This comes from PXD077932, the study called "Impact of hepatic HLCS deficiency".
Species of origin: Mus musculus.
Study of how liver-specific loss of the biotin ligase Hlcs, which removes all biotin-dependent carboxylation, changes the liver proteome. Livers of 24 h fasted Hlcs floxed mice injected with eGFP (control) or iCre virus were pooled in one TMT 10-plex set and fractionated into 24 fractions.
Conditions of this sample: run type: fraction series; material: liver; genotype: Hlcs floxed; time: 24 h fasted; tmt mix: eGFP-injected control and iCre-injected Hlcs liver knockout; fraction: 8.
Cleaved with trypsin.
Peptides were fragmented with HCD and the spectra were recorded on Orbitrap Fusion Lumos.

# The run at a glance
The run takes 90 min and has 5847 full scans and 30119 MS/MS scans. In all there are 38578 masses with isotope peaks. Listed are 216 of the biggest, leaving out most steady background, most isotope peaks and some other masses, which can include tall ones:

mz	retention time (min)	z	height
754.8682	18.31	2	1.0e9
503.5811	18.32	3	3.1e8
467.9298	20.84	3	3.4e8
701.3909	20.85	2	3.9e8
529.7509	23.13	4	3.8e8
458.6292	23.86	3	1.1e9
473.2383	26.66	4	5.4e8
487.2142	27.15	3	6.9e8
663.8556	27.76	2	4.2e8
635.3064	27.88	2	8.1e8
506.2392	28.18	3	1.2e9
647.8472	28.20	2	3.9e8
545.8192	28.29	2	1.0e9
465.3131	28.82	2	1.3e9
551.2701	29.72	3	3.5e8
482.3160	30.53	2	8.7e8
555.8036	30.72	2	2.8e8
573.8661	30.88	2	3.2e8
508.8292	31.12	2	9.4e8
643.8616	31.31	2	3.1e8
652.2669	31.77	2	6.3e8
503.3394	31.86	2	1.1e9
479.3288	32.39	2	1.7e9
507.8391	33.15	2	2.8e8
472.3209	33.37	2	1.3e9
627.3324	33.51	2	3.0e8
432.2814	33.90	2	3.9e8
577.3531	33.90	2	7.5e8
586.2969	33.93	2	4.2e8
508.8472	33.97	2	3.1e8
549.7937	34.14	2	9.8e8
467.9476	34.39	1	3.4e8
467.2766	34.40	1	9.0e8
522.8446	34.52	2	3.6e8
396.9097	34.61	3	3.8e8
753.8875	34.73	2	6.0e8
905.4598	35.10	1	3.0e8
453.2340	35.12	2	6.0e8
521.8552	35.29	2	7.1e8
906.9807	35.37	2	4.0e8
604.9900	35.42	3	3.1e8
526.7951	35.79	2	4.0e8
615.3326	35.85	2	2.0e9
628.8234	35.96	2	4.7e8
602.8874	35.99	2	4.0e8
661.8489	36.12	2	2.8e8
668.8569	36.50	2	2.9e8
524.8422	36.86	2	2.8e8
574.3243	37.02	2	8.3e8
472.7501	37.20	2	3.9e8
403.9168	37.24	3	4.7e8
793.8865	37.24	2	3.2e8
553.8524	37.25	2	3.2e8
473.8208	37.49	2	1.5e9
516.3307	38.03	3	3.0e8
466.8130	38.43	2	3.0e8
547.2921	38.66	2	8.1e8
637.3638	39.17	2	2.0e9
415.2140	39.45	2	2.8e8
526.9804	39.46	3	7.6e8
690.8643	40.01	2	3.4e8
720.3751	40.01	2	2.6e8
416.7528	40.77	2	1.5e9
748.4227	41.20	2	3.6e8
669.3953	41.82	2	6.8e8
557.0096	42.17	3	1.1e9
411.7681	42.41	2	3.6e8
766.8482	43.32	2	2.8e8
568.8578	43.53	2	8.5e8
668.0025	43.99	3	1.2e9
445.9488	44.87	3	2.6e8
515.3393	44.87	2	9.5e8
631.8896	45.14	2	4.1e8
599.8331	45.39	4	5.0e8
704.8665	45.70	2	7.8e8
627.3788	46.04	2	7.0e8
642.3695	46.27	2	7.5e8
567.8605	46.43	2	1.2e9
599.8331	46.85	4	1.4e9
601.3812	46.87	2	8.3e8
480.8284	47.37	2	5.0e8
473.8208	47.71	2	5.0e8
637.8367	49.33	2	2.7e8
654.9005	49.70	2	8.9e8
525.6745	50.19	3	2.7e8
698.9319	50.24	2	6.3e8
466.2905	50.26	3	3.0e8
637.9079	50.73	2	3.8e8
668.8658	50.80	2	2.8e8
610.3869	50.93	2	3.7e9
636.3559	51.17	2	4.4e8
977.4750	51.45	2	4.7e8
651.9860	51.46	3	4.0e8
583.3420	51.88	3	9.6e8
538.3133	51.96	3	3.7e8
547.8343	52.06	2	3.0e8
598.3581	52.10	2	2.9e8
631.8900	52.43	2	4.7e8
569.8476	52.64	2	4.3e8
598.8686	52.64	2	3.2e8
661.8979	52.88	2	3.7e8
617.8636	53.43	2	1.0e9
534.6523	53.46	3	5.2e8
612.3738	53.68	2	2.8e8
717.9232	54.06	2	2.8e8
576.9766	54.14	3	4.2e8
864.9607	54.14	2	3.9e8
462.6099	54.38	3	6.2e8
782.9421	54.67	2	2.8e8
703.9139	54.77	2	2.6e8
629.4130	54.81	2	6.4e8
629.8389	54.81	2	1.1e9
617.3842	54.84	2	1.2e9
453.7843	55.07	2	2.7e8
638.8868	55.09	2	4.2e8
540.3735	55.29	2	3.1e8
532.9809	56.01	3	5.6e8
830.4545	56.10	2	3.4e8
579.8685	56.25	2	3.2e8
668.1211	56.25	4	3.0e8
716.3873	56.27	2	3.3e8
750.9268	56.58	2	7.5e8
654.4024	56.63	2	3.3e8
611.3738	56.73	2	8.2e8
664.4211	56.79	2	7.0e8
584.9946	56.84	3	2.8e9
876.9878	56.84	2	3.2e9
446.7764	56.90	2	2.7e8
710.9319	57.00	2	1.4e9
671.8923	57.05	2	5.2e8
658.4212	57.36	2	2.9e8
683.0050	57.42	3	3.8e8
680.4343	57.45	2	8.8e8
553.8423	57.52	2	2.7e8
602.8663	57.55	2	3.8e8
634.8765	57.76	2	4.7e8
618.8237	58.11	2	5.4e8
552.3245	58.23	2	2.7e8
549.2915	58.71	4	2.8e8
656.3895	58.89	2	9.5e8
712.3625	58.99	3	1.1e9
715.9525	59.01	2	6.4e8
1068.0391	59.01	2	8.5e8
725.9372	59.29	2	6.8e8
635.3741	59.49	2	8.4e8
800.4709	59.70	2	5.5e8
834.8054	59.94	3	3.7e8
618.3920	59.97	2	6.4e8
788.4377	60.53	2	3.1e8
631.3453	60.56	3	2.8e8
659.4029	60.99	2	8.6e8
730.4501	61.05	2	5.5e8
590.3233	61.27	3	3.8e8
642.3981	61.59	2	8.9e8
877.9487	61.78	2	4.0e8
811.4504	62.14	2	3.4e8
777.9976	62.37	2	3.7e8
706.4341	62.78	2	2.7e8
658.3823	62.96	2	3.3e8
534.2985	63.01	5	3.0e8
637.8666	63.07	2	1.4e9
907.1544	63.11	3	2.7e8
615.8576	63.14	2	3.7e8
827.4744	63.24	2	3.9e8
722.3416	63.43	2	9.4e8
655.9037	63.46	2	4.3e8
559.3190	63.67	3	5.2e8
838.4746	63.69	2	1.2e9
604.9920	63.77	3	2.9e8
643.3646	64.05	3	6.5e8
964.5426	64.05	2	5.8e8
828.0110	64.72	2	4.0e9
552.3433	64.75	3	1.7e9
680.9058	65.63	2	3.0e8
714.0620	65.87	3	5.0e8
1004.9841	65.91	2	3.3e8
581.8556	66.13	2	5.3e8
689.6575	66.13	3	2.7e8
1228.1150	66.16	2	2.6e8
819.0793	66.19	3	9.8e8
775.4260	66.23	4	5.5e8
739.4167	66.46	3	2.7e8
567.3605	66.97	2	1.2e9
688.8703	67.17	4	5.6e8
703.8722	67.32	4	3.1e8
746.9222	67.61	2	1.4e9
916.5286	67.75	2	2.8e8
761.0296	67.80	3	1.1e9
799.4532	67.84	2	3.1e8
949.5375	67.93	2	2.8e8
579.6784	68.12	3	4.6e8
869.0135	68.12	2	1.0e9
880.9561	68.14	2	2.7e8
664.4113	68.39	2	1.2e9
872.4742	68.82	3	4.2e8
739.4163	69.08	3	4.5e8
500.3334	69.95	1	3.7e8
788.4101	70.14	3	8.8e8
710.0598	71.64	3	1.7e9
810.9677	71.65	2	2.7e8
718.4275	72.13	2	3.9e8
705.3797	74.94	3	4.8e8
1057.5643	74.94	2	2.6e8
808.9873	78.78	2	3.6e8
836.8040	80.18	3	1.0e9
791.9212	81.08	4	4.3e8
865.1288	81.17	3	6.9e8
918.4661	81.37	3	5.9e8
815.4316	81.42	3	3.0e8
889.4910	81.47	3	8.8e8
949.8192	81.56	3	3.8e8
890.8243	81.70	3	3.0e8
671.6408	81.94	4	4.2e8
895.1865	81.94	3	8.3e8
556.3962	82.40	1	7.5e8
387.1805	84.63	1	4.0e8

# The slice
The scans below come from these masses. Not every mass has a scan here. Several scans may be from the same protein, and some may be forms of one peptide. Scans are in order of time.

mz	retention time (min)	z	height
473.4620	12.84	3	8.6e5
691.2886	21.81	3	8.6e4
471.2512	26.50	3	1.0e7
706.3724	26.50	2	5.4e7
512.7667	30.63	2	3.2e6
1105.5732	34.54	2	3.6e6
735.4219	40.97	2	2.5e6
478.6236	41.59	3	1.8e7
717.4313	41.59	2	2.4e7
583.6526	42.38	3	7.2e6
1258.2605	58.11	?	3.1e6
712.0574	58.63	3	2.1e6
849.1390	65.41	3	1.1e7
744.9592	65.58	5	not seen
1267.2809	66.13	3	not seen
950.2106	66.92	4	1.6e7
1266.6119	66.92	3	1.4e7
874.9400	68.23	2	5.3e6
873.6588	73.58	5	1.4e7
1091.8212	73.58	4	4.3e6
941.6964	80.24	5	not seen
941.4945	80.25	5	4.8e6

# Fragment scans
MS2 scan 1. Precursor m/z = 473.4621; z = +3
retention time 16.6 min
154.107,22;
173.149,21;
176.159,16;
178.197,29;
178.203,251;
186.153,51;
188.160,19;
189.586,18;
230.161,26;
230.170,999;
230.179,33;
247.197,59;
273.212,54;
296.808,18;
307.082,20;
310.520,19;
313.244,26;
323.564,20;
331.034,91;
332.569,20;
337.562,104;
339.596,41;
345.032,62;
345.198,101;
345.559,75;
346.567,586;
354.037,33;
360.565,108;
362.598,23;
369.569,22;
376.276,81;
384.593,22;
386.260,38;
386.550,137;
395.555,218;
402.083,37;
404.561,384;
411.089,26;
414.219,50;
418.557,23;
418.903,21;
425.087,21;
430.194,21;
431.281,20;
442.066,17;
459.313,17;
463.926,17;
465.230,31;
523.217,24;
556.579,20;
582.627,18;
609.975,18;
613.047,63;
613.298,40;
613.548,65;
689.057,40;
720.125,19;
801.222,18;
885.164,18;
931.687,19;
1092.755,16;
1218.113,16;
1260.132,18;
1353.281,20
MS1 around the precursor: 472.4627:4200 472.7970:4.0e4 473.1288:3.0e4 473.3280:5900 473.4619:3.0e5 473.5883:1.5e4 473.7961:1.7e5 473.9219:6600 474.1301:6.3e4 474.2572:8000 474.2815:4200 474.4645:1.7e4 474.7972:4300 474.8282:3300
Assignments: -
Candidate sequences: no reliable match

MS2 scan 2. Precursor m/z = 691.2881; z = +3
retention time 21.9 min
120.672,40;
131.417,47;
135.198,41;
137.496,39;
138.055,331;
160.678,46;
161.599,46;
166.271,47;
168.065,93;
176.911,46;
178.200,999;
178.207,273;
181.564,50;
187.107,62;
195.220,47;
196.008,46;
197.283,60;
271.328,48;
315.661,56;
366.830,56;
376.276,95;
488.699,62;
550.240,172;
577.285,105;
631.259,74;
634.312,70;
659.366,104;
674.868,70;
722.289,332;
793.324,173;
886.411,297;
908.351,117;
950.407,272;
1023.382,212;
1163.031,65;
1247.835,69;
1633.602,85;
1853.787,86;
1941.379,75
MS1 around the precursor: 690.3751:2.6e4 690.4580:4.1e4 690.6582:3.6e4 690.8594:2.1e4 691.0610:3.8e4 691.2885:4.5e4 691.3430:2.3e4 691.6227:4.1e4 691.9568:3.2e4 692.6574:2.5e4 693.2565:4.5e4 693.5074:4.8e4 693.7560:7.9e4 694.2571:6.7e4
Assignments:
m/z 550.240: y(5)
m/z 722.289: y(7) +GD
m/z 793.324: y(8) +A
m/z 908.351: y(9) +D
m/z 1023.382: y(10) +D
m/z 577.285: b(3) +[TMT6plex]-M[Oxidation]AE
m/z 634.312: b(4) +G
m/z 950.407: b(8)
m/z 886.411: b(8)-CH4SO
Candidate sequences:
* [TMT6plex]-M[Oxidation]AEGGSGDVDDAGDC[Carbamidomethyl]SGAR, 90%

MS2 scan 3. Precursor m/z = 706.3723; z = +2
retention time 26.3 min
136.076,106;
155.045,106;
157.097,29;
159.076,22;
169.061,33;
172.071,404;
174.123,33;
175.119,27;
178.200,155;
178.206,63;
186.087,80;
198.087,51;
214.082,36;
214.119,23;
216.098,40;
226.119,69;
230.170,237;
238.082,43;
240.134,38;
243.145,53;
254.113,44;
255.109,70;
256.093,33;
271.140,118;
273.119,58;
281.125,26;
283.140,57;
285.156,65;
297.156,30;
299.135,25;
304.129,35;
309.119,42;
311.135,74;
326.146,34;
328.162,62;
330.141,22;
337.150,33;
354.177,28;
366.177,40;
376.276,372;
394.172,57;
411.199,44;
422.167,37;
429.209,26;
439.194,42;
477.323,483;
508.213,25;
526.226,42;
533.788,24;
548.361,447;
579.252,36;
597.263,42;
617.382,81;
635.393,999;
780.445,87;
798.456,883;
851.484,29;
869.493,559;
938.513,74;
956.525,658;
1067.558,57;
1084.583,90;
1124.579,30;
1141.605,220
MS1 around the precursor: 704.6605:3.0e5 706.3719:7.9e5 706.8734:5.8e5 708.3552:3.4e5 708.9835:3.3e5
Assignments:
m/z 376.276: y(1) +K[TMT6plex]
m/z 477.323: y(2) +T
m/z 548.361: y(3) +A
m/z 635.393: y(4) +S
m/z 798.456: y(5) +Y
m/z 869.493: y(6) +A
m/z 956.525: y(7) +S
m/z 1084.583: y(8) +Q
m/z 1141.605: y(9) +G
m/z 172.071: b(2) +GN
m/z 271.140: b(3) +V
m/z 328.162: b(4) +G
m/z 617.382: y(4)-H2O
m/z 780.445: y(5)-H2O
m/z 851.484: y(6)-H2O
m/z 938.513: y(7)-H2O
m/z 1067.558: y(8)-NH3
m/z 533.788: y(8)-H2O++
m/z 1124.579: y(9)-NH3
m/z 155.045: b(2)-NH3
m/z 254.113: b(3)-NH3
m/z 311.135: b(4)-NH3
m/z 439.194: b(5)-NH3
m/z 526.226: b(6)-NH3
m/z 597.263: b(7)-NH3
m/z 243.145: a(3)
m/z 157.097: int(VG)
m/z 159.076: int(SA)
m/z 186.087: int(GQ)
m/z 198.087: int(QS-H2O)
m/z 214.119: int(NV)
m/z 216.098: int(QS)
m/z 255.109: int(GQS-H2O)
m/z 273.119: int(GQS)
m/z 285.156: int(VGQ)
m/z 136.076: imm Y
m/z 230.170: tag ion
Candidate sequences:
* GNVGQSAYSATK[TMT6plex], 99%

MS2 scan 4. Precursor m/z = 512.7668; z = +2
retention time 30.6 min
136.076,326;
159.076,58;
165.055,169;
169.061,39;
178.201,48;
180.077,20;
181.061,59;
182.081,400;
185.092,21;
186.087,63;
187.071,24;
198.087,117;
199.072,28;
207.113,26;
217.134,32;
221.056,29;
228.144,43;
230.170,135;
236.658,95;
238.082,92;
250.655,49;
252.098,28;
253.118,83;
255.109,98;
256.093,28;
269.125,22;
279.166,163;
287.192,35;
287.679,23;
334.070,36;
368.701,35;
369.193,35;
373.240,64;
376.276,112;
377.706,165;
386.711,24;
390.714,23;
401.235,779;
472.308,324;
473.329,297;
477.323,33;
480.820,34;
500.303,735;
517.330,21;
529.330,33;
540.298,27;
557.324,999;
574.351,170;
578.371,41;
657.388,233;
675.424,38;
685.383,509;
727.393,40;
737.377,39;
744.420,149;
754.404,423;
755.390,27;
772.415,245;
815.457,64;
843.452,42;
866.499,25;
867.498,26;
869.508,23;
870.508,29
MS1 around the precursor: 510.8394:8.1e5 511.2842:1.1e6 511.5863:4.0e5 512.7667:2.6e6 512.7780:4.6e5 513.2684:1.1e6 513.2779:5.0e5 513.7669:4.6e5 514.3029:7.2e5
Assignments:
m/z 182.081: y(1) +Y
m/z 253.118: y(2) +A
m/z 287.192: b(1) +[TMT6plex]-G
m/z 401.235: b(2) +N
m/z 500.303: b(3) +V
m/z 557.324: b(4) +G
m/z 685.383: b(5) +Q
m/z 772.415: b(6) +S
m/z 843.452: b(7) +A
m/z 540.298: b(4)-NH3
m/z 754.404: b(6)-H2O
m/z 755.390: b(6)-NH3
m/z 373.240: a(2)
m/z 472.308: a(3)
m/z 529.330: a(4)
m/z 657.388: a(5)
m/z 744.420: a(6)
m/z 815.457: a(7)
m/z 159.076: int(SA)
m/z 186.087: int(GQ)
m/z 136.076: imm Y
m/z 230.170: tag ion
Candidate sequences:
* [TMT6plex]-GNVGQSAY, 99%

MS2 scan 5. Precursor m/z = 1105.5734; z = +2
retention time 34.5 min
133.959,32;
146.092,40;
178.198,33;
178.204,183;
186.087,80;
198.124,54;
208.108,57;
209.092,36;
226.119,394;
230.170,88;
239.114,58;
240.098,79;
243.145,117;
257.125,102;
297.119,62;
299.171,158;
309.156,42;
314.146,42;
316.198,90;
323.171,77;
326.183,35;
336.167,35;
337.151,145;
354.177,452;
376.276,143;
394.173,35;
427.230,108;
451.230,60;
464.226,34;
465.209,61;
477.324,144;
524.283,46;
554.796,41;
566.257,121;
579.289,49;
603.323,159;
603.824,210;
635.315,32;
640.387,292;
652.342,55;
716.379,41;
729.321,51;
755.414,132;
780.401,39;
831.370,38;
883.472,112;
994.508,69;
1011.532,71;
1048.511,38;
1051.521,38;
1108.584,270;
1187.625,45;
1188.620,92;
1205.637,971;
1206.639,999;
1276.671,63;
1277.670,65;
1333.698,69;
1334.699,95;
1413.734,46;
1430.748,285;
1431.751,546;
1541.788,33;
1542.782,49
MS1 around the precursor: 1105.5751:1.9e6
Assignments:
m/z 376.276: y(1) +K[TMT6plex]
m/z 477.324: y(2) +T
m/z 640.387: y(3) +Y
m/z 755.414: y(4) +D
m/z 883.472: y(5) +Q
m/z 1011.532: y(6) +Q
m/z 1108.584: y(7) +P
m/z 1205.637: y(8) +P
m/z 1276.671: y(9) +A
m/z 1333.698: y(10) +G
m/z 1430.748: y(11) +P
m/z 299.171: b(3) +IGQ
m/z 427.230: b(4) +Q
m/z 524.283: b(5) +P
m/z 652.342: b(6) +Q
m/z 780.401: b(7) +Q
m/z 994.508: y(6)-NH3
m/z 1187.625: y(8)-H2O
m/z 1188.620: y(8)-NH3
m/z 1413.734: y(11)-NH3
m/z 1541.788: y(12)-NH3
m/z 635.315: b(6)-NH3
m/z 226.119: int(PGA)
m/z 314.146: int(GQQ)
m/z 323.171: int(PPQ)
m/z 354.177: int(QQP)
m/z 451.230: int(PQQP)
m/z 566.257: int(PPQQD)
m/z 579.289: int(PQQPGA)
m/z 729.321: int(PPQQDY)
m/z 230.170: tag ion
m/z 1206.639: y(8) iso1
m/z 1277.670: y(9) iso1
m/z 1334.699: y(10) iso1
m/z 1542.782: y(12)-NH3 iso1
Candidate sequences:
* IGQQPQQPGAPPQQDYTK[TMT6plex], 99%

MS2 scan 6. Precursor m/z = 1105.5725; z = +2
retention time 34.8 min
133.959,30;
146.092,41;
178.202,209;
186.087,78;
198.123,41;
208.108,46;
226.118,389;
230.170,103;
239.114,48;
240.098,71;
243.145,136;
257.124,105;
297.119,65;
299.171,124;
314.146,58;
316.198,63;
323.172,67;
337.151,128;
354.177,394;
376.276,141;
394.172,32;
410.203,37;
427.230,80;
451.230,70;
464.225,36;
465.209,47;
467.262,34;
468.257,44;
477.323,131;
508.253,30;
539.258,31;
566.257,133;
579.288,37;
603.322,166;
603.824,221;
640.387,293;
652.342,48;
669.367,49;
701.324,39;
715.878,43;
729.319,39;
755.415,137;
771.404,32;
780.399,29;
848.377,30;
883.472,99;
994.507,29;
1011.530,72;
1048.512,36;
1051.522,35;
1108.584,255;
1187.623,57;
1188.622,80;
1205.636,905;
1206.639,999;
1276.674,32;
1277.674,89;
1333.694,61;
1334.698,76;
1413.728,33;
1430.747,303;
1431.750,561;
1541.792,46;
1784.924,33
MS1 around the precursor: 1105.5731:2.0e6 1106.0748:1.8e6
The same precursor as scan 5 and at about the same time. Recurring here: scan 5's y(4), y(5), y(6), y(7), y(8), y(9), y(10) and y(11).
Assignments:
m/z 376.276: y(1) +K[TMT6plex]
m/z 477.323: y(2) +T
m/z 640.387: y(3) +Y
m/z 755.415: y(4) +D
m/z 883.472: y(5) +Q
m/z 1011.530: y(6) +Q
m/z 1108.584: y(7) +P
m/z 1205.636: y(8) +P
m/z 1276.674: y(9) +A
m/z 1333.694: y(10) +G
m/z 1430.747: y(11) +P
m/z 715.878: y(11)++
m/z 299.171: b(3) +IGQ
m/z 427.230: b(4) +Q
m/z 652.342: b(6) +PQ
m/z 780.399: b(7) +Q
m/z 994.507: y(6)-NH3
m/z 1187.623: y(8)-H2O
m/z 1413.728: y(11)-NH3
m/z 1541.792: y(12)-NH3
m/z 410.203: b(4)-NH3
m/z 226.118: int(PGA)
m/z 314.146: int(GQQ)
m/z 323.172: int(PPQ)
m/z 354.177: int(QQP)
m/z 451.230: int(PQQP)
m/z 508.253: int(PQQPG)
m/z 566.257: int(PPQQD)
m/z 579.288: int(PQQPGA)
m/z 729.319: int(PPQQDY)
m/z 230.170: tag ion
m/z 1188.622: y(8)-H2O iso1
m/z 1206.639: y(8) iso1
m/z 1334.698: y(10) iso1
Candidate sequences:
* IGQQPQQPGAPPQQDYTK[TMT6plex], 99%

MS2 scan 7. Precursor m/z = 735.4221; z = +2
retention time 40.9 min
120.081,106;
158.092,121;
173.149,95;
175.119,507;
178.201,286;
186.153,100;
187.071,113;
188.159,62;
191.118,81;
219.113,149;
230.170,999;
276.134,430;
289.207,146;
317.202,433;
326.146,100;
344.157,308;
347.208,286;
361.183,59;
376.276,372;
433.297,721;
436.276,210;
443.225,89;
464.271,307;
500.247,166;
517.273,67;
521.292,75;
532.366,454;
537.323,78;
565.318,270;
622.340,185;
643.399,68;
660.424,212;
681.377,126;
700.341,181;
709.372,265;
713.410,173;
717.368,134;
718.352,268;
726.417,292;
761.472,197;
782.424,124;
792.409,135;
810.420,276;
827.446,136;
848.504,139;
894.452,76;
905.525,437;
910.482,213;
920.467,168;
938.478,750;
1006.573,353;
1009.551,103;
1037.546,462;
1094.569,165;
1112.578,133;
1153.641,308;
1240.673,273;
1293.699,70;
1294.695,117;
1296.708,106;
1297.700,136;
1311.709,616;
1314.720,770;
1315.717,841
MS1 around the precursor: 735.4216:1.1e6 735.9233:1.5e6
Assignments:
m/z 376.276: y(1) +K[TMT6plex]
m/z 433.297: y(2) +G
m/z 532.366: y(3) +V
m/z 660.424: y(4) +Q
m/z 761.472: y(5) +T
m/z 848.504: y(6) +S
m/z 905.525: y(7) +G
m/z 1006.573: y(8) +T
m/z 1153.641: y(9) +F
m/z 317.202: b(1) +[TMT6plex]-S
m/z 464.271: b(2) +F
m/z 565.318: b(3) +T
m/z 622.340: b(4) +G
m/z 709.372: b(5) +S
m/z 810.420: b(6) +T
m/z 938.478: b(7) +Q
m/z 1037.546: b(8) +V
m/z 1094.569: b(9) +G
m/z 643.399: y(4)-NH3
m/z 792.409: b(6)-H2O
m/z 920.467: b(7)-H2O
m/z 289.207: a(1)
m/z 436.276: a(2)
m/z 537.323: a(3)
m/z 681.377: a(5)
m/z 782.424: a(6)
m/z 910.482: a(7)
m/z 1009.551: a(8)
m/z 726.417: p-H2O++
m/z 120.081: imm F
m/z 230.170: tag ion
Candidate sequences:
* [TMT6plex]-SFTGSTQVGK[TMT6plex], 99%

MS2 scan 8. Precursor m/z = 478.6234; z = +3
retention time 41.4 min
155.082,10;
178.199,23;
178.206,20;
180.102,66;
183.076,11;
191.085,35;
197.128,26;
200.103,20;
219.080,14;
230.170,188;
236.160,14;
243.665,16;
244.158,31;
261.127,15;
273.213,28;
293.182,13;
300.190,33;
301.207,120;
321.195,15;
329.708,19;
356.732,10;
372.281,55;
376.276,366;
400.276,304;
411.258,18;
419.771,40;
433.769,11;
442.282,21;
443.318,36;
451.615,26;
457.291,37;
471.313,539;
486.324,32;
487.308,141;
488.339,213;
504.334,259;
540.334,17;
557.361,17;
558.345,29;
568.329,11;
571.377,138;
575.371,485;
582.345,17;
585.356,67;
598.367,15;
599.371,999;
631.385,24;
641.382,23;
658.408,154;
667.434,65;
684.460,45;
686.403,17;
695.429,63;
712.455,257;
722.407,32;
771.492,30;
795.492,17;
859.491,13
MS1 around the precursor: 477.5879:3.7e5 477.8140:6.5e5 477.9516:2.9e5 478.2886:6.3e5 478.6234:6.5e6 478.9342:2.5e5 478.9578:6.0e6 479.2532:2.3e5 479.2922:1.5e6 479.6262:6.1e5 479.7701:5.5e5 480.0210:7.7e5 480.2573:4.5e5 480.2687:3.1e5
Assignments:
m/z 376.276: y(1) +K[TMT6plex]
m/z 504.334: y(2) +Q
m/z 575.371: y(3) +A
m/z 722.407: y(4) +M[Oxidation]
m/z 301.207: b(1) +[TMT6plex]-A
m/z 400.276: b(2) +V
m/z 471.313: b(3) +A
m/z 599.371: b(4) +Q
m/z 712.455: b(5) +L
m/z 859.491: b(6) +M[Oxidation]
m/z 486.324: y(2)-H2O
m/z 487.308: y(2)-NH3
m/z 244.158: y(2)-NH3++
m/z 557.361: y(3)-H2O
m/z 558.345: y(3)-NH3
m/z 658.408: y(4)-CH4SO
m/z 771.492: y(5)-CH4SO
m/z 582.345: b(4)-NH3
m/z 695.429: b(5)-NH3
m/z 795.492: b(6)-CH4SO
m/z 273.213: a(1)
m/z 372.281: a(2)
m/z 443.318: a(3)
m/z 571.377: a(4)
m/z 684.460: a(5)
m/z 457.291: p-CH4SO+++
m/z 191.085: int(M[Oxidation]A-CO)
m/z 200.103: int(AQ)
m/z 219.080: int(M[Oxidation]A)
m/z 261.127: int(LM[Oxidation])
m/z 230.170: tag ion
Candidate sequences:
* [TMT6plex]-AVAQLM[Oxidation]AQK[TMT6plex], 99%

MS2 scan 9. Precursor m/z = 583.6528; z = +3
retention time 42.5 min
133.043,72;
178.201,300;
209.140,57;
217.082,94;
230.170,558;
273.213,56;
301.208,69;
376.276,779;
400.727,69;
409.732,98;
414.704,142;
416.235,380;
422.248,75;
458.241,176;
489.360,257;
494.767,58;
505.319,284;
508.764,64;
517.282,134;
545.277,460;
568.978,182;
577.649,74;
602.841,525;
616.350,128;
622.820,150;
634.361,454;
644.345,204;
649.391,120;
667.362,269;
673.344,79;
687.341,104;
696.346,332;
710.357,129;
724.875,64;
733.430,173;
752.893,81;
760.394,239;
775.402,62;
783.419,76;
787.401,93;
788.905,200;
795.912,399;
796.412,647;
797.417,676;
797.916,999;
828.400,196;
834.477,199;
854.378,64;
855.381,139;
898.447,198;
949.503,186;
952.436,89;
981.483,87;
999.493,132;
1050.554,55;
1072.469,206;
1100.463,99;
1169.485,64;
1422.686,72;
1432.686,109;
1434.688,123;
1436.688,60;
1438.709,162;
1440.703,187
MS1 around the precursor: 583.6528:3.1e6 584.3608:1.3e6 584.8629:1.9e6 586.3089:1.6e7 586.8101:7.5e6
Assignments:
m/z 376.276: y(1) +K[TMT6plex]
m/z 505.319: y(2) +E
m/z 634.361: y(3) +E
m/z 733.430: y(4) +V
m/z 834.477: y(5) +T
m/z 949.503: y(6) +D
m/z 602.841: y(8)++ +VR
m/z 667.362: y(9)++ +E
m/z 724.875: y(10)++ +D
m/z 301.208: b(1) +[TMT6plex]-A
m/z 416.235: b(2) +D
m/z 545.277: b(3) +E
m/z 644.345: b(4) +V
m/z 400.727: b(5)++ +R
m/z 458.241: b(6)++ +D
m/z 508.764: b(7)++ +T
m/z 622.820: b(9)++ +VE
m/z 687.341: b(10)++ +E
m/z 616.350: y(3)-H2O
m/z 783.419: b(5)-NH3
m/z 898.447: b(6)-NH3
m/z 999.493: b(7)-NH3
m/z 273.213: a(1)
m/z 517.282: a(3)
m/z 577.649: p-H2O+++
m/z 217.082: int(DT)
m/z 230.170: tag ion
Candidate sequences:
* [TMT6plex]-ADEVRDTVEEK[TMT6plex], 99%

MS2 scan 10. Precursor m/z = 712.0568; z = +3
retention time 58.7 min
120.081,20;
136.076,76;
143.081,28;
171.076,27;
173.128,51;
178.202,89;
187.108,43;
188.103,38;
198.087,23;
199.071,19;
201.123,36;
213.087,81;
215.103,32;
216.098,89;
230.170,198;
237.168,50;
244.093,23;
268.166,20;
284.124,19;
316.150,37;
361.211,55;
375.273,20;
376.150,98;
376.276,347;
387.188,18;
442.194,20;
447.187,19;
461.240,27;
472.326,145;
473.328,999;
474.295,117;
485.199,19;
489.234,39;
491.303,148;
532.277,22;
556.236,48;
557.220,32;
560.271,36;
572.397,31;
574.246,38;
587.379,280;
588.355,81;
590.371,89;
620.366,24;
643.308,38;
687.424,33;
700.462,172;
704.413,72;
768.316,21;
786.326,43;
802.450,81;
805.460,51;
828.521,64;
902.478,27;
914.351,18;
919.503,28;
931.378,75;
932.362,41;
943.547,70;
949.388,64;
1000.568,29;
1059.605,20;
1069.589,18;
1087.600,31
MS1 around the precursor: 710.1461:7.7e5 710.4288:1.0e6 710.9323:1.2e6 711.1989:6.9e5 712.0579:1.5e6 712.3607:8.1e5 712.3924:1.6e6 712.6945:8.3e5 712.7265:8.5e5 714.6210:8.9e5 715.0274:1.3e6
Assignments:
m/z 376.276: y(1) +K[TMT6plex]
m/z 491.303: y(2) +D
m/z 590.371: y(3) +V
m/z 704.413: y(4) +N
m/z 805.460: y(5) +T
m/z 919.503: y(6) +N
m/z 361.211: b(1) +[TMT6plex]-M
m/z 474.295: b(2) +I
m/z 587.379: b(3) +L
m/z 700.462: b(4) +I
m/z 828.521: b(5) +Q
m/z 943.547: b(6) +D
m/z 1000.568: b(7) +G
m/z 1087.600: b(8) +S
m/z 902.478: y(6)-NH3
m/z 1069.589: b(8)-H2O
m/z 1059.605: a(8)
m/z 230.170: tag ion
Candidate sequences:
* [TMT6plex]-MILIQDGSQNTNVDK[TMT6plex], 99%

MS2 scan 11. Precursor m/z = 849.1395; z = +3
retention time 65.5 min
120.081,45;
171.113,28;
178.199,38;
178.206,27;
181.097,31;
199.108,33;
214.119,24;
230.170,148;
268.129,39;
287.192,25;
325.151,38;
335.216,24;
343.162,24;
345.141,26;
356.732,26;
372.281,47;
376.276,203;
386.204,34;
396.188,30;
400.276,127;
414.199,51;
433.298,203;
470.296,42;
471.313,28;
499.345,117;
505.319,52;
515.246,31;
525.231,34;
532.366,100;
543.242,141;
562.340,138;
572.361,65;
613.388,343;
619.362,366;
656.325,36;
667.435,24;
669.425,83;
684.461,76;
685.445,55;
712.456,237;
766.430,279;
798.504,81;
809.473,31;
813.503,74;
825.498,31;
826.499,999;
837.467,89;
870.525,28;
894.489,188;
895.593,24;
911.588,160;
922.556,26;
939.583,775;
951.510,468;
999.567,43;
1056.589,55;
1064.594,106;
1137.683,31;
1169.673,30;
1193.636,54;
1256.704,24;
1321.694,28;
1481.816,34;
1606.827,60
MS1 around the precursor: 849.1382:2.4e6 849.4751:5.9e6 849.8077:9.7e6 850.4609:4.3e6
Assignments:
m/z 376.276: y(1) +K[TMT6plex]
m/z 505.319: y(2) +E
m/z 562.340: y(3) +G
m/z 619.362: y(4) +G
m/z 766.430: y(5) +F
m/z 837.467: y(6) +A
m/z 894.489: y(7) +G
m/z 951.510: y(8) +G
m/z 1064.594: y(9) +I
m/z 1193.636: y(10) +E
m/z 1321.694: y(12) +GA
m/z 1606.827: y(15) +PTS
m/z 287.192: b(1) +[TMT6plex]-G
m/z 400.276: b(2) +I
m/z 499.345: b(3) +V
m/z 613.388: b(4) +N
m/z 712.456: b(5) +V
m/z 826.499: b(6) +N
m/z 939.583: b(7) +I
m/z 1137.683: b(9) +PT
m/z 1481.816: b(13)
m/z 809.473: b(6)-NH3
m/z 922.556: b(7)-NH3
m/z 372.281: a(2)
m/z 684.461: a(5)
m/z 798.504: a(6)
m/z 911.588: a(7)
m/z 171.113: int(IG)
m/z 181.097: int(PT-H2O)
m/z 199.108: int(PT)
m/z 214.119: int(VN)
m/z 343.162: int(PTSG)
m/z 345.141: int(SGAE)
m/z 414.199: int(PTSGA)
m/z 543.242: int(PTSGAE)
m/z 120.081: imm F
m/z 230.170: tag ion
Candidate sequences:
* [TMT6plex]-GIVNVNIPTSGAEIGGAFGGEK[TMT6plex], 99%

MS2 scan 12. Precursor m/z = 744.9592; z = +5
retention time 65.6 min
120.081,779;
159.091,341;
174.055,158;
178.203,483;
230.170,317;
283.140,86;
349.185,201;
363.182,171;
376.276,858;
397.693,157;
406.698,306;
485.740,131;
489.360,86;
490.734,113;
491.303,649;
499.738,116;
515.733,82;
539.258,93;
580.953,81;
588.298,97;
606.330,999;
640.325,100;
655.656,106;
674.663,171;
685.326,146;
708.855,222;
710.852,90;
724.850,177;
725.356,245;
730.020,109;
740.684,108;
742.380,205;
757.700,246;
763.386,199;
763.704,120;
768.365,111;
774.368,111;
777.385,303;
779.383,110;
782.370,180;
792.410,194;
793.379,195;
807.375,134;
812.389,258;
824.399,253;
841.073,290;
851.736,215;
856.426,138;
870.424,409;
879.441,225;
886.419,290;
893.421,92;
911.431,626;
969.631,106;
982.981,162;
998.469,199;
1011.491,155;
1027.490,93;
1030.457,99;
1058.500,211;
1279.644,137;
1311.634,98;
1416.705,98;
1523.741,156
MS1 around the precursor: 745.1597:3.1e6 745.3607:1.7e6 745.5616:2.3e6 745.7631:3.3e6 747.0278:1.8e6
Assignments:
m/z 376.276: y(1) +K[TMT6plex]
m/z 491.303: y(2) +D
m/z 606.330: y(3) +D
m/z 824.399: y(4) +W[Dioxidation]
m/z 911.431: y(5) +S
m/z 1058.500: y(6) +F
m/z 588.298: b(3) +[TMT6plex]-DGW
m/z 725.356: b(4) +H
m/z 363.182: b(4)++
m/z 812.389: b(5) +S
m/z 406.698: b(5)++
m/z 998.469: b(6) +W
m/z 499.738: b(6)++
m/z 1279.644: b(9) +PIA
m/z 640.325: b(9)++
m/z 1416.705: b(10) +H
m/z 708.855: b(10)++
m/z 777.385: b(11)++ +H
m/z 870.424: b(12)++ +W
m/z 982.981: b(14)++ +PQ
m/z 655.656: b(14)+++
m/z 1011.491: b(15)++ +G
m/z 674.663: b(15)+++
m/z 841.073: b(20)+++
m/z 807.375: y(4)-NH3
m/z 893.421: y(5)-H2O
m/z 397.693: b(5)-H2O++
m/z 490.734: b(6)-H2O++
m/z 539.258: b(7)-H2O++
m/z 283.140: int(PQG)
m/z 742.380: int(PIAHHW)
m/z 120.081: imm F
m/z 159.091: imm W
m/z 230.170: tag ion
Candidate sequences:
* [TMT6plex]-DGWHSWPIAHHWPQGPSTVDAAFSW[Dioxidation]DDK[TMT6plex], 90%

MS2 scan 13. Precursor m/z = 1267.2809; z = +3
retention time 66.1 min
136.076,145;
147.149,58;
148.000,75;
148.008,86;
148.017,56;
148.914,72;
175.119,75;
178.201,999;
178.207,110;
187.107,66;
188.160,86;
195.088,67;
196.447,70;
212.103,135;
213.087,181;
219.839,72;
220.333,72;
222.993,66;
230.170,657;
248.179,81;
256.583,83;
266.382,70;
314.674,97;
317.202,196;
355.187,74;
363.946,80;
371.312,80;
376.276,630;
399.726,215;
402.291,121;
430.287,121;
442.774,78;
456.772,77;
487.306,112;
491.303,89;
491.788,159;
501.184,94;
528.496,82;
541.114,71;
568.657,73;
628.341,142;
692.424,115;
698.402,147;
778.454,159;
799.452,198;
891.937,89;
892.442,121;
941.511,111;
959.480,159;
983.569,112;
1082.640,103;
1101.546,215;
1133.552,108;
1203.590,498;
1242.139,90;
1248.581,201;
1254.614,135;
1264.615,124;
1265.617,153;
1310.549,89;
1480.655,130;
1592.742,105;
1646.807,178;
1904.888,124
Assignments:
m/z 376.276: y(1) +K[TMT6plex]
m/z 491.303: y(2) +D
m/z 778.454: y(5) +SSI
m/z 941.511: y(6) +Y
m/z 1101.546: y(7) +C[Carbamidomethyl]
m/z 1264.615: y(8) +Y
m/z 891.937: y(13)++
m/z 1203.590: y(18)++
m/z 317.202: b(1) +[TMT6plex]-S
m/z 430.287: b(2) +L
m/z 487.306: b(3) +G
m/z 698.402: b(5) +PN
m/z 799.452: b(6) +T
m/z 959.480: b(7) +C[Carbamidomethyl]
m/z 1133.552: b(9) +SS
m/z 1248.581: b(10) +N[Deamidated]
m/z 1592.742: b(14)
m/z 402.291: a(2)
m/z 136.076: imm Y
m/z 230.170: tag ion
m/z 892.442: y(13)++ iso1
m/z 1265.617: y(8) iso1
Candidate sequences:
* [TMT6plex]-SLGPNTC[Carbamidomethyl]SSN[Deamidated]GSSLYFIHGPNLYC[Carbamidomethyl]YSSIDK[TMT6plex] via the M+2 peak, 90%

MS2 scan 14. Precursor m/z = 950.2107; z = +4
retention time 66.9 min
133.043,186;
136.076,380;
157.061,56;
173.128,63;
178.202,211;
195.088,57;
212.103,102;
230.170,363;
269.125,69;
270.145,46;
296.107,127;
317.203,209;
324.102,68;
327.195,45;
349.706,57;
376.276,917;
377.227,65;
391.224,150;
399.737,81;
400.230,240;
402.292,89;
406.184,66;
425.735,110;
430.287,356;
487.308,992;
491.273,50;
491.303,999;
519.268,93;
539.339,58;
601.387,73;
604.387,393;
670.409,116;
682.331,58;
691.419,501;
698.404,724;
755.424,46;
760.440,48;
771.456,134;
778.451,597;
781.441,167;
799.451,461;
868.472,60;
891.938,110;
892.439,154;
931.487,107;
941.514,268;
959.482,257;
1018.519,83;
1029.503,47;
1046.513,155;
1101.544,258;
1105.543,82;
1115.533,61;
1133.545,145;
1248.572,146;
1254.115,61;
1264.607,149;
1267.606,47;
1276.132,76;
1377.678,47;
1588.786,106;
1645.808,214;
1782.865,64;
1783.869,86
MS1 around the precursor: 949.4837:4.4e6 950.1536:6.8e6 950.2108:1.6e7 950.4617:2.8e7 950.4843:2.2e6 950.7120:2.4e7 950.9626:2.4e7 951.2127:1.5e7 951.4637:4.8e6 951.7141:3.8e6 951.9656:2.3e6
Assignments:
m/z 376.276: y(1) +K[TMT6plex]
m/z 491.303: y(2) +D
m/z 604.387: y(3) +I
m/z 691.419: y(4) +S
m/z 778.451: y(5) +S
m/z 941.514: y(6) +Y
m/z 1101.544: y(7) +C[Carbamidomethyl]
m/z 1264.607: y(8) +Y
m/z 1588.786: y(11) +PNL
m/z 1645.808: y(12) +G
m/z 1782.865: y(13) +H
m/z 891.938: y(13)++
m/z 317.203: b(1) +[TMT6plex]-S
m/z 430.287: b(2) +L
m/z 487.308: b(3) +G
m/z 698.404: b(5) +PN
m/z 799.451: b(6) +T
m/z 959.482: b(7) +C[Carbamidomethyl]
m/z 1046.513: b(8) +S
m/z 1133.545: b(9) +S
m/z 1248.572: b(10) +N[Deamidated]
m/z 1267.606: b(22)++
m/z 760.440: y(5)-H2O
m/z 781.441: b(6)-H2O
m/z 1115.533: b(9)-H2O
m/z 402.292: a(2)
m/z 670.409: a(5)
m/z 771.456: a(6)
m/z 931.487: a(7)
m/z 1018.519: a(8)
m/z 195.088: int(HG)
m/z 212.103: int(PN)
m/z 269.125: int(GPN)
m/z 296.107: int(YC[Carbamidomethyl]-CO)
m/z 324.102: int(YC[Carbamidomethyl])
m/z 406.184: int(HGPN)
m/z 133.043: imm C(cam)
m/z 136.076: imm Y
m/z 230.170: tag ion
m/z 892.439: y(13)++ iso1
m/z 1783.869: y(13) iso1
Candidate sequences:
* [TMT6plex]-SLGPNTC[Carbamidomethyl]SSN[Deamidated]GSSLYFIHGPNLYC[Carbamidomethyl]YSSIDK[TMT6plex], 90%

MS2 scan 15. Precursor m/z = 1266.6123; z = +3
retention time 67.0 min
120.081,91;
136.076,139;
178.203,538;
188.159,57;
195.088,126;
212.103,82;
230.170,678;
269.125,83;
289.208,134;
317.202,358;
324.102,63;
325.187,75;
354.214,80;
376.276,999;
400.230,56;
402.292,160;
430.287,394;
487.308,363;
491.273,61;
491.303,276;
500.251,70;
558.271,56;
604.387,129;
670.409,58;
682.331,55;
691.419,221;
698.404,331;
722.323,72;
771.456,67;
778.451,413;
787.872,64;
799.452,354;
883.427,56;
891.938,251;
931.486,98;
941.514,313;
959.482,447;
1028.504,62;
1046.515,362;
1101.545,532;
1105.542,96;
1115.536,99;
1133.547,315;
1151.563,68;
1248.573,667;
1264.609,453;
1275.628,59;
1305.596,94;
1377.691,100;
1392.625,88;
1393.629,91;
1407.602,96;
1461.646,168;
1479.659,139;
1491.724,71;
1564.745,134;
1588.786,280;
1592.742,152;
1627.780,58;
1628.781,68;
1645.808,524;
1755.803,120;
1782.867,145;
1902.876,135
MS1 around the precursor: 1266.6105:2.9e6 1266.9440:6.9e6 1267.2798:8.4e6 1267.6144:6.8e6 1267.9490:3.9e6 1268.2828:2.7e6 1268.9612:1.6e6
The same neutral mass as scan 14, in a different charge state and at about the same time. The peaks in common include that scan's y(5), y(6), y(7), y(8), y(11), y(12), y(13) and y(13)++.
Assignments:
m/z 376.276: y(1) +K[TMT6plex]
m/z 491.303: y(2) +D
m/z 604.387: y(3) +I
m/z 691.419: y(4) +S
m/z 778.451: y(5) +S
m/z 941.514: y(6) +Y
m/z 1101.545: y(7) +C[Carbamidomethyl]
m/z 1264.609: y(8) +Y
m/z 1377.691: y(9) +L
m/z 1491.724: y(10) +N
m/z 1588.786: y(11) +P
m/z 1645.808: y(12) +G
m/z 1782.867: y(13) +H
m/z 891.938: y(13)++
m/z 1275.628: y(20)++
m/z 317.202: b(1) +[TMT6plex]-S
m/z 430.287: b(2) +L
m/z 487.308: b(3) +G
m/z 698.404: b(5) +PN
m/z 799.452: b(6) +T
m/z 959.482: b(7) +C[Carbamidomethyl]
m/z 1046.515: b(8) +S
m/z 1133.547: b(9) +S
m/z 1248.573: b(10) +N[Deamidated]
m/z 1305.596: b(11) +G
m/z 1392.625: b(12) +S
m/z 1479.659: b(13) +S
m/z 1592.742: b(14) +L
m/z 1755.803: b(15) +Y
m/z 1902.876: b(16) +F
m/z 1628.781: y(12)-NH3
m/z 883.427: y(13)-NH3++
m/z 1028.504: b(8)-H2O
m/z 1115.536: b(9)-H2O
m/z 1461.646: b(13)-H2O
m/z 289.208: a(1)
m/z 402.292: a(2)
m/z 670.409: a(5)
m/z 771.456: a(6)
m/z 931.486: a(7)
m/z 1564.745: a(14)
m/z 195.088: int(HG)
m/z 212.103: int(PN)
m/z 269.125: int(GPN)
m/z 324.102: int(YC[Carbamidomethyl])
m/z 325.187: int(PNL)
m/z 120.081: imm F
m/z 136.076: imm Y
m/z 230.170: tag ion
m/z 1393.629: b(12) iso1
Candidate sequences:
* [TMT6plex]-SLGPNTC[Carbamidomethyl]SSN[Deamidated]GSSLYFIHGPNLYC[Carbamidomethyl]YSSIDK[TMT6plex], 99%

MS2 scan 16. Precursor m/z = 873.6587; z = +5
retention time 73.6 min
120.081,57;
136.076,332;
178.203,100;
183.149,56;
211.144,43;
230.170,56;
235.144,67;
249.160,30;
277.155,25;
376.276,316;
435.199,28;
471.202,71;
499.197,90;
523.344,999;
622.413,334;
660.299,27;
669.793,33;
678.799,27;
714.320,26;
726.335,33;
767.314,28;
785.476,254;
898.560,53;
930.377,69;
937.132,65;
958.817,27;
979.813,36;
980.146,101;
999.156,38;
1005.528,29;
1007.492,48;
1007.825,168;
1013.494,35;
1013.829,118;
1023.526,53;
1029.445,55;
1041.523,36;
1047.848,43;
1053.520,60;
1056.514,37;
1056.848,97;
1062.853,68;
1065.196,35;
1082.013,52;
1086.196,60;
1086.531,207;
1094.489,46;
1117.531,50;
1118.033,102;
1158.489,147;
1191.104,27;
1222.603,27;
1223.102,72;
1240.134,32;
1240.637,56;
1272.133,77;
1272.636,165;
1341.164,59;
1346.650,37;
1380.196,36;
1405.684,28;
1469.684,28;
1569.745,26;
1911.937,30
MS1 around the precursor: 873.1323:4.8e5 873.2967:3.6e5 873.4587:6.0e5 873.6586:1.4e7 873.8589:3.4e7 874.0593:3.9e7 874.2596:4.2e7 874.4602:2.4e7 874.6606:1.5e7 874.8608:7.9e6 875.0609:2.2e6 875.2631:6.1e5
Assignments:
m/z 376.276: y(1) +K[TMT6plex]
m/z 523.344: y(2) +F
m/z 622.413: y(3) +V
m/z 785.476: y(4) +Y
m/z 898.560: y(5) +L
m/z 499.197: b(4)
m/z 767.314: b(7) +PGN
m/z 930.377: b(8) +Y
m/z 1029.445: b(9) +V
m/z 1158.489: b(10) +E
m/z 678.799: b(12)++ +PT
m/z 1469.684: b(13) +I
m/z 1082.013: b(20)++
m/z 1117.531: b(21)++ +A
m/z 1222.603: b(23)++ +PI
m/z 1272.133: b(24)++ +V
m/z 979.813: b(27)+++ +HQE
m/z 1013.494: b(28)+++ +T
m/z 1086.196: b(30)+++ +FA
m/z 435.199: b(4)-CH4SO
m/z 1094.489: b(10)-CH4SO
m/z 669.793: b(12)-H2O++
m/z 1405.684: b(13)-CH4SO
m/z 726.335: b(13)-H2O++
m/z 471.202: a(4)
m/z 183.149: int(PI-CO)
m/z 211.144: int(PI)
m/z 249.160: int(LY-CO)
m/z 277.155: int(LY)
m/z 660.299: int(PGNYVE)
m/z 120.081: imm F
m/z 136.076: imm Y
m/z 230.170: tag ion
m/z 980.146: b(27)+++ iso1
m/z 1013.829: b(28)+++ iso1
m/z 1086.531: b(30)+++ iso1
m/z 1118.033: b(21)++ iso1
m/z 1223.102: b(23)++ iso1
m/z 1272.636: b(24)++ iso1
Candidate sequences:
* VM[Oxidation]DHPGNYVEPTIVTGLAHDAPIVHQETFAPILYVFK[TMT6plex], 95%

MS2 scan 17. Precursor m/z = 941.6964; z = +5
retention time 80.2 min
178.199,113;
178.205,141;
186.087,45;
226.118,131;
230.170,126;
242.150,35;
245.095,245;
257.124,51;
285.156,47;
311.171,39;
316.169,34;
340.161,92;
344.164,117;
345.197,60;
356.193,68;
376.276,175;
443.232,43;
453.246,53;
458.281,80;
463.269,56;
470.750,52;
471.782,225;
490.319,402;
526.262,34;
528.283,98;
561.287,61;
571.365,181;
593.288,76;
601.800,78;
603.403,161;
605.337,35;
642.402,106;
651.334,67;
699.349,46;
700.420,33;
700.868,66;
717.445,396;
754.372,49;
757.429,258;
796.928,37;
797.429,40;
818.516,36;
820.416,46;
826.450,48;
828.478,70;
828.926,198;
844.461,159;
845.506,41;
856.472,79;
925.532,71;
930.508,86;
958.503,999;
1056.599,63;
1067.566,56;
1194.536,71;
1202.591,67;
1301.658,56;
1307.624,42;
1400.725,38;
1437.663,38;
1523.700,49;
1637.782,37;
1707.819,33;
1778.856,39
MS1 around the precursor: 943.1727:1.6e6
Assignments:
m/z 376.276: y(1) +K[TMT6plex]
m/z 490.319: y(2) +N
m/z 603.403: y(3) +I
m/z 717.445: y(4) +N
m/z 845.506: y(5) +Q
m/z 471.782: y(6)++ +P
m/z 1056.599: y(7) +N
m/z 856.472: y(13)++
m/z 345.197: b(1) +[TMT6plex]-D
m/z 458.281: b(2) +L
m/z 571.365: b(3) +I
m/z 642.402: b(4) +A
m/z 757.429: b(5) +D
m/z 844.461: b(6) +S
m/z 958.503: b(7) +N
m/z 1202.591: b(9) +PM[Oxidation]
m/z 1301.658: b(10) +V
m/z 1400.725: b(11) +V
m/z 700.420: y(4)-NH3
m/z 828.478: y(5)-NH3
m/z 925.532: y(6)-NH3
m/z 463.269: y(6)-NH3++
m/z 826.450: b(6)-H2O
m/z 930.508: a(7)
m/z 186.087: int(AN)
m/z 226.118: int(PQ)
m/z 242.150: int(AVA)
m/z 245.095: int(PM[Oxidation])
m/z 257.124: int(ANA)
m/z 285.156: int(VAN)
m/z 340.161: int(NPQ)
m/z 344.164: int(PM[Oxidation]V)
m/z 356.193: int(QNI)
m/z 443.232: int(PM[Oxidation]VV)
m/z 453.246: int(LNPQ)
m/z 526.262: int(PNSNL)
m/z 230.170: tag ion
Candidate sequences:
* [TMT6plex]-DLIADSNPM[Oxidation]VVANAVAALSEISESHPNSNLLDLNPQNINK[TMT6plex] via the M+2 peak, 85%

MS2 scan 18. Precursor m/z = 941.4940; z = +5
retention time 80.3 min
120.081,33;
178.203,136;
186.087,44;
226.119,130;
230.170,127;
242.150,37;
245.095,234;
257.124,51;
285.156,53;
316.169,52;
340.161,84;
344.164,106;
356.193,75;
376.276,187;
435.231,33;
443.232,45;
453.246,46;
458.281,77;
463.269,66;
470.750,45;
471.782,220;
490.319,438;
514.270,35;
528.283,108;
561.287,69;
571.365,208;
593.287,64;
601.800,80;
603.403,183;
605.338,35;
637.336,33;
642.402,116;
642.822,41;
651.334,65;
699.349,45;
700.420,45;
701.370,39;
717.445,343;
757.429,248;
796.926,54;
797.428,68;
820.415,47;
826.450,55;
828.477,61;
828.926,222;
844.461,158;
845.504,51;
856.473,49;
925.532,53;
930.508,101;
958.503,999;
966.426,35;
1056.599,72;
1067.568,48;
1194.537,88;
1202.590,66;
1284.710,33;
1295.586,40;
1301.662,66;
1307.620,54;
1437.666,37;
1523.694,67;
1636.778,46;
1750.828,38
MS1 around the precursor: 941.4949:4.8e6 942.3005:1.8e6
Assignments:
m/z 376.276: y(1) +K[TMT6plex]
m/z 490.319: y(2) +N
m/z 603.403: y(3) +I
m/z 717.445: y(4) +N
m/z 845.504: y(5) +Q
m/z 471.782: y(6)++ +P
m/z 1056.599: y(7) +N
m/z 1284.710: y(9) +DL
m/z 856.473: y(13)++
m/z 458.281: b(2) +[TMT6plex]-DL
m/z 571.365: b(3) +I
m/z 642.402: b(4) +A
m/z 757.429: b(5) +D
m/z 844.461: b(6) +S
m/z 958.503: b(7) +N
m/z 1202.590: b(9) +PM[Oxidation]
m/z 1301.662: b(10) +V
m/z 700.420: y(4)-NH3
m/z 828.477: y(5)-NH3
m/z 925.532: y(6)-NH3
m/z 463.269: y(6)-NH3++
m/z 826.450: b(6)-H2O
m/z 930.508: a(7)
m/z 186.087: int(AN)
m/z 226.119: int(PQ)
m/z 242.150: int(AVA)
m/z 245.095: int(PM[Oxidation])
m/z 257.124: int(ANA)
m/z 285.156: int(VAN)
m/z 340.161: int(NPQ)
m/z 344.164: int(PM[Oxidation]V)
m/z 356.193: int(QNI)
m/z 443.232: int(PM[Oxidation]VV)
m/z 453.246: int(LNPQ)
m/z 514.270: int(PM[Oxidation]VVA)
m/z 230.170: tag ion
Candidate sequences:
* [TMT6plex]-DLIADSNPM[Oxidation]VVANAVAALSEISESHPNSNLLDLNPQNINK[TMT6plex] via the M+1 peak, 85%

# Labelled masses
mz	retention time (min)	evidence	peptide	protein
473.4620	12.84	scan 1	not assigned	-
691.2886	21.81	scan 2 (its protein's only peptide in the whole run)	[TMT6plex]-M[Oxidation]AEGGSGDVDDAGDC[Carbamidomethyl]SGAR	Armcx3 (rests on one peptide)
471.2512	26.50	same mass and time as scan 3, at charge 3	GNVGQSAYSATK[TMT6plex]	Cbr4
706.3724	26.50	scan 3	GNVGQSAYSATK[TMT6plex]	Cbr4
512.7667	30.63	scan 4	[TMT6plex]-GNVGQSAY	Cbr4
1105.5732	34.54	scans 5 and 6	IGQQPQQPGAPPQQDYTK[TMT6plex]	Khsrp
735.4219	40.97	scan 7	[TMT6plex]-SFTGSTQVGK[TMT6plex]	Aldh7a1
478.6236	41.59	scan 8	[TMT6plex]-AVAQLM[Oxidation]AQK[TMT6plex]	Cbr4
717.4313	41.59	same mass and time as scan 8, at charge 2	[TMT6plex]-AVAQLM[Oxidation]AQK[TMT6plex]	Cbr4
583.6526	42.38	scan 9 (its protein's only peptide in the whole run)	[TMT6plex]-ADEVRDTVEEK[TMT6plex]	Brap (rests on one peptide)
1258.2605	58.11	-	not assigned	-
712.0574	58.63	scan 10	[TMT6plex]-MILIQDGSQNTNVDK[TMT6plex]	Khsrp
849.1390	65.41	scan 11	[TMT6plex]-GIVNVNIPTSGAEIGGAFGGEK[TMT6plex]	Aldh7a1
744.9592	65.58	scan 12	[TMT6plex]-DGWHSWPIAHHWPQGPSTVDAAFSW[Dioxidation]DDK[TMT6plex]	Hpx
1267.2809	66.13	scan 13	[TMT6plex]-SLGPNTC[Carbamidomethyl]SSN[Deamidated]GSSLYFIHGPNLYC[Carbamidomethyl]YSSIDK[TMT6plex] via the M+2 peak	Hpx
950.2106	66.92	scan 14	[TMT6plex]-SLGPNTC[Carbamidomethyl]SSN[Deamidated]GSSLYFIHGPNLYC[Carbamidomethyl]YSSIDK[TMT6plex]	Hpx
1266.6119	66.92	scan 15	[TMT6plex]-SLGPNTC[Carbamidomethyl]SSN[Deamidated]GSSLYFIHGPNLYC[Carbamidomethyl]YSSIDK[TMT6plex]	Hpx
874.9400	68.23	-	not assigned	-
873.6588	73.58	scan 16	VM[Oxidation]DHPGNYVEPTIVTGLAHDAPIVHQETFAPILYVFK[TMT6plex]	Aldh7a1
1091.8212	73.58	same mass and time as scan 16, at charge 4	VM[Oxidation]DHPGNYVEPTIVTGLAHDAPIVHQETFAPILYVFK[TMT6plex]	Aldh7a1
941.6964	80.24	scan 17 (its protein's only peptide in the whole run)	[TMT6plex]-DLIADSNPM[Oxidation]VVANAVAALSEISESHPNSNLLDLNPQNINK[TMT6plex] via the M+2 peak	Ap2b1 (rests on one peptide)
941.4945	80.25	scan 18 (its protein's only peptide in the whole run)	[TMT6plex]-DLIADSNPM[Oxidation]VVANAVAALSEISESHPNSNLLDLNPQNINK[TMT6plex] via the M+1 peak	Ap2b1 (rests on one peptide)

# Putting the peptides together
- Scans 3, 4 and 8: 3 peptides of 3-oxoacyl-[acyl-carrier-protein] reductase (Cbr4, Q91VT4). These scans cover residues 17-25 and 140-151 of its 236 residues.
- Scans 5, 6 and 10: 2 peptides of Far upstream element-binding protein 2 (Khsrp, Q3U0V1). These scans cover residues 268-282 and 630-647 of its 748 residues.
- Scans 7, 11 and 16: 3 peptides of Alpha-aminoadipic semialdehyde dehydrogenase (Aldh7a1, Q9DBF1). These scans cover residues 271-280, 401-437 and 479-500 of its 539 residues.
- Scans 12, 13, 14 and 15: 2 peptides of Hemopexin (Hpx, Q91X72). These scans cover residues 288-315 and 410-439 of its 460 residues.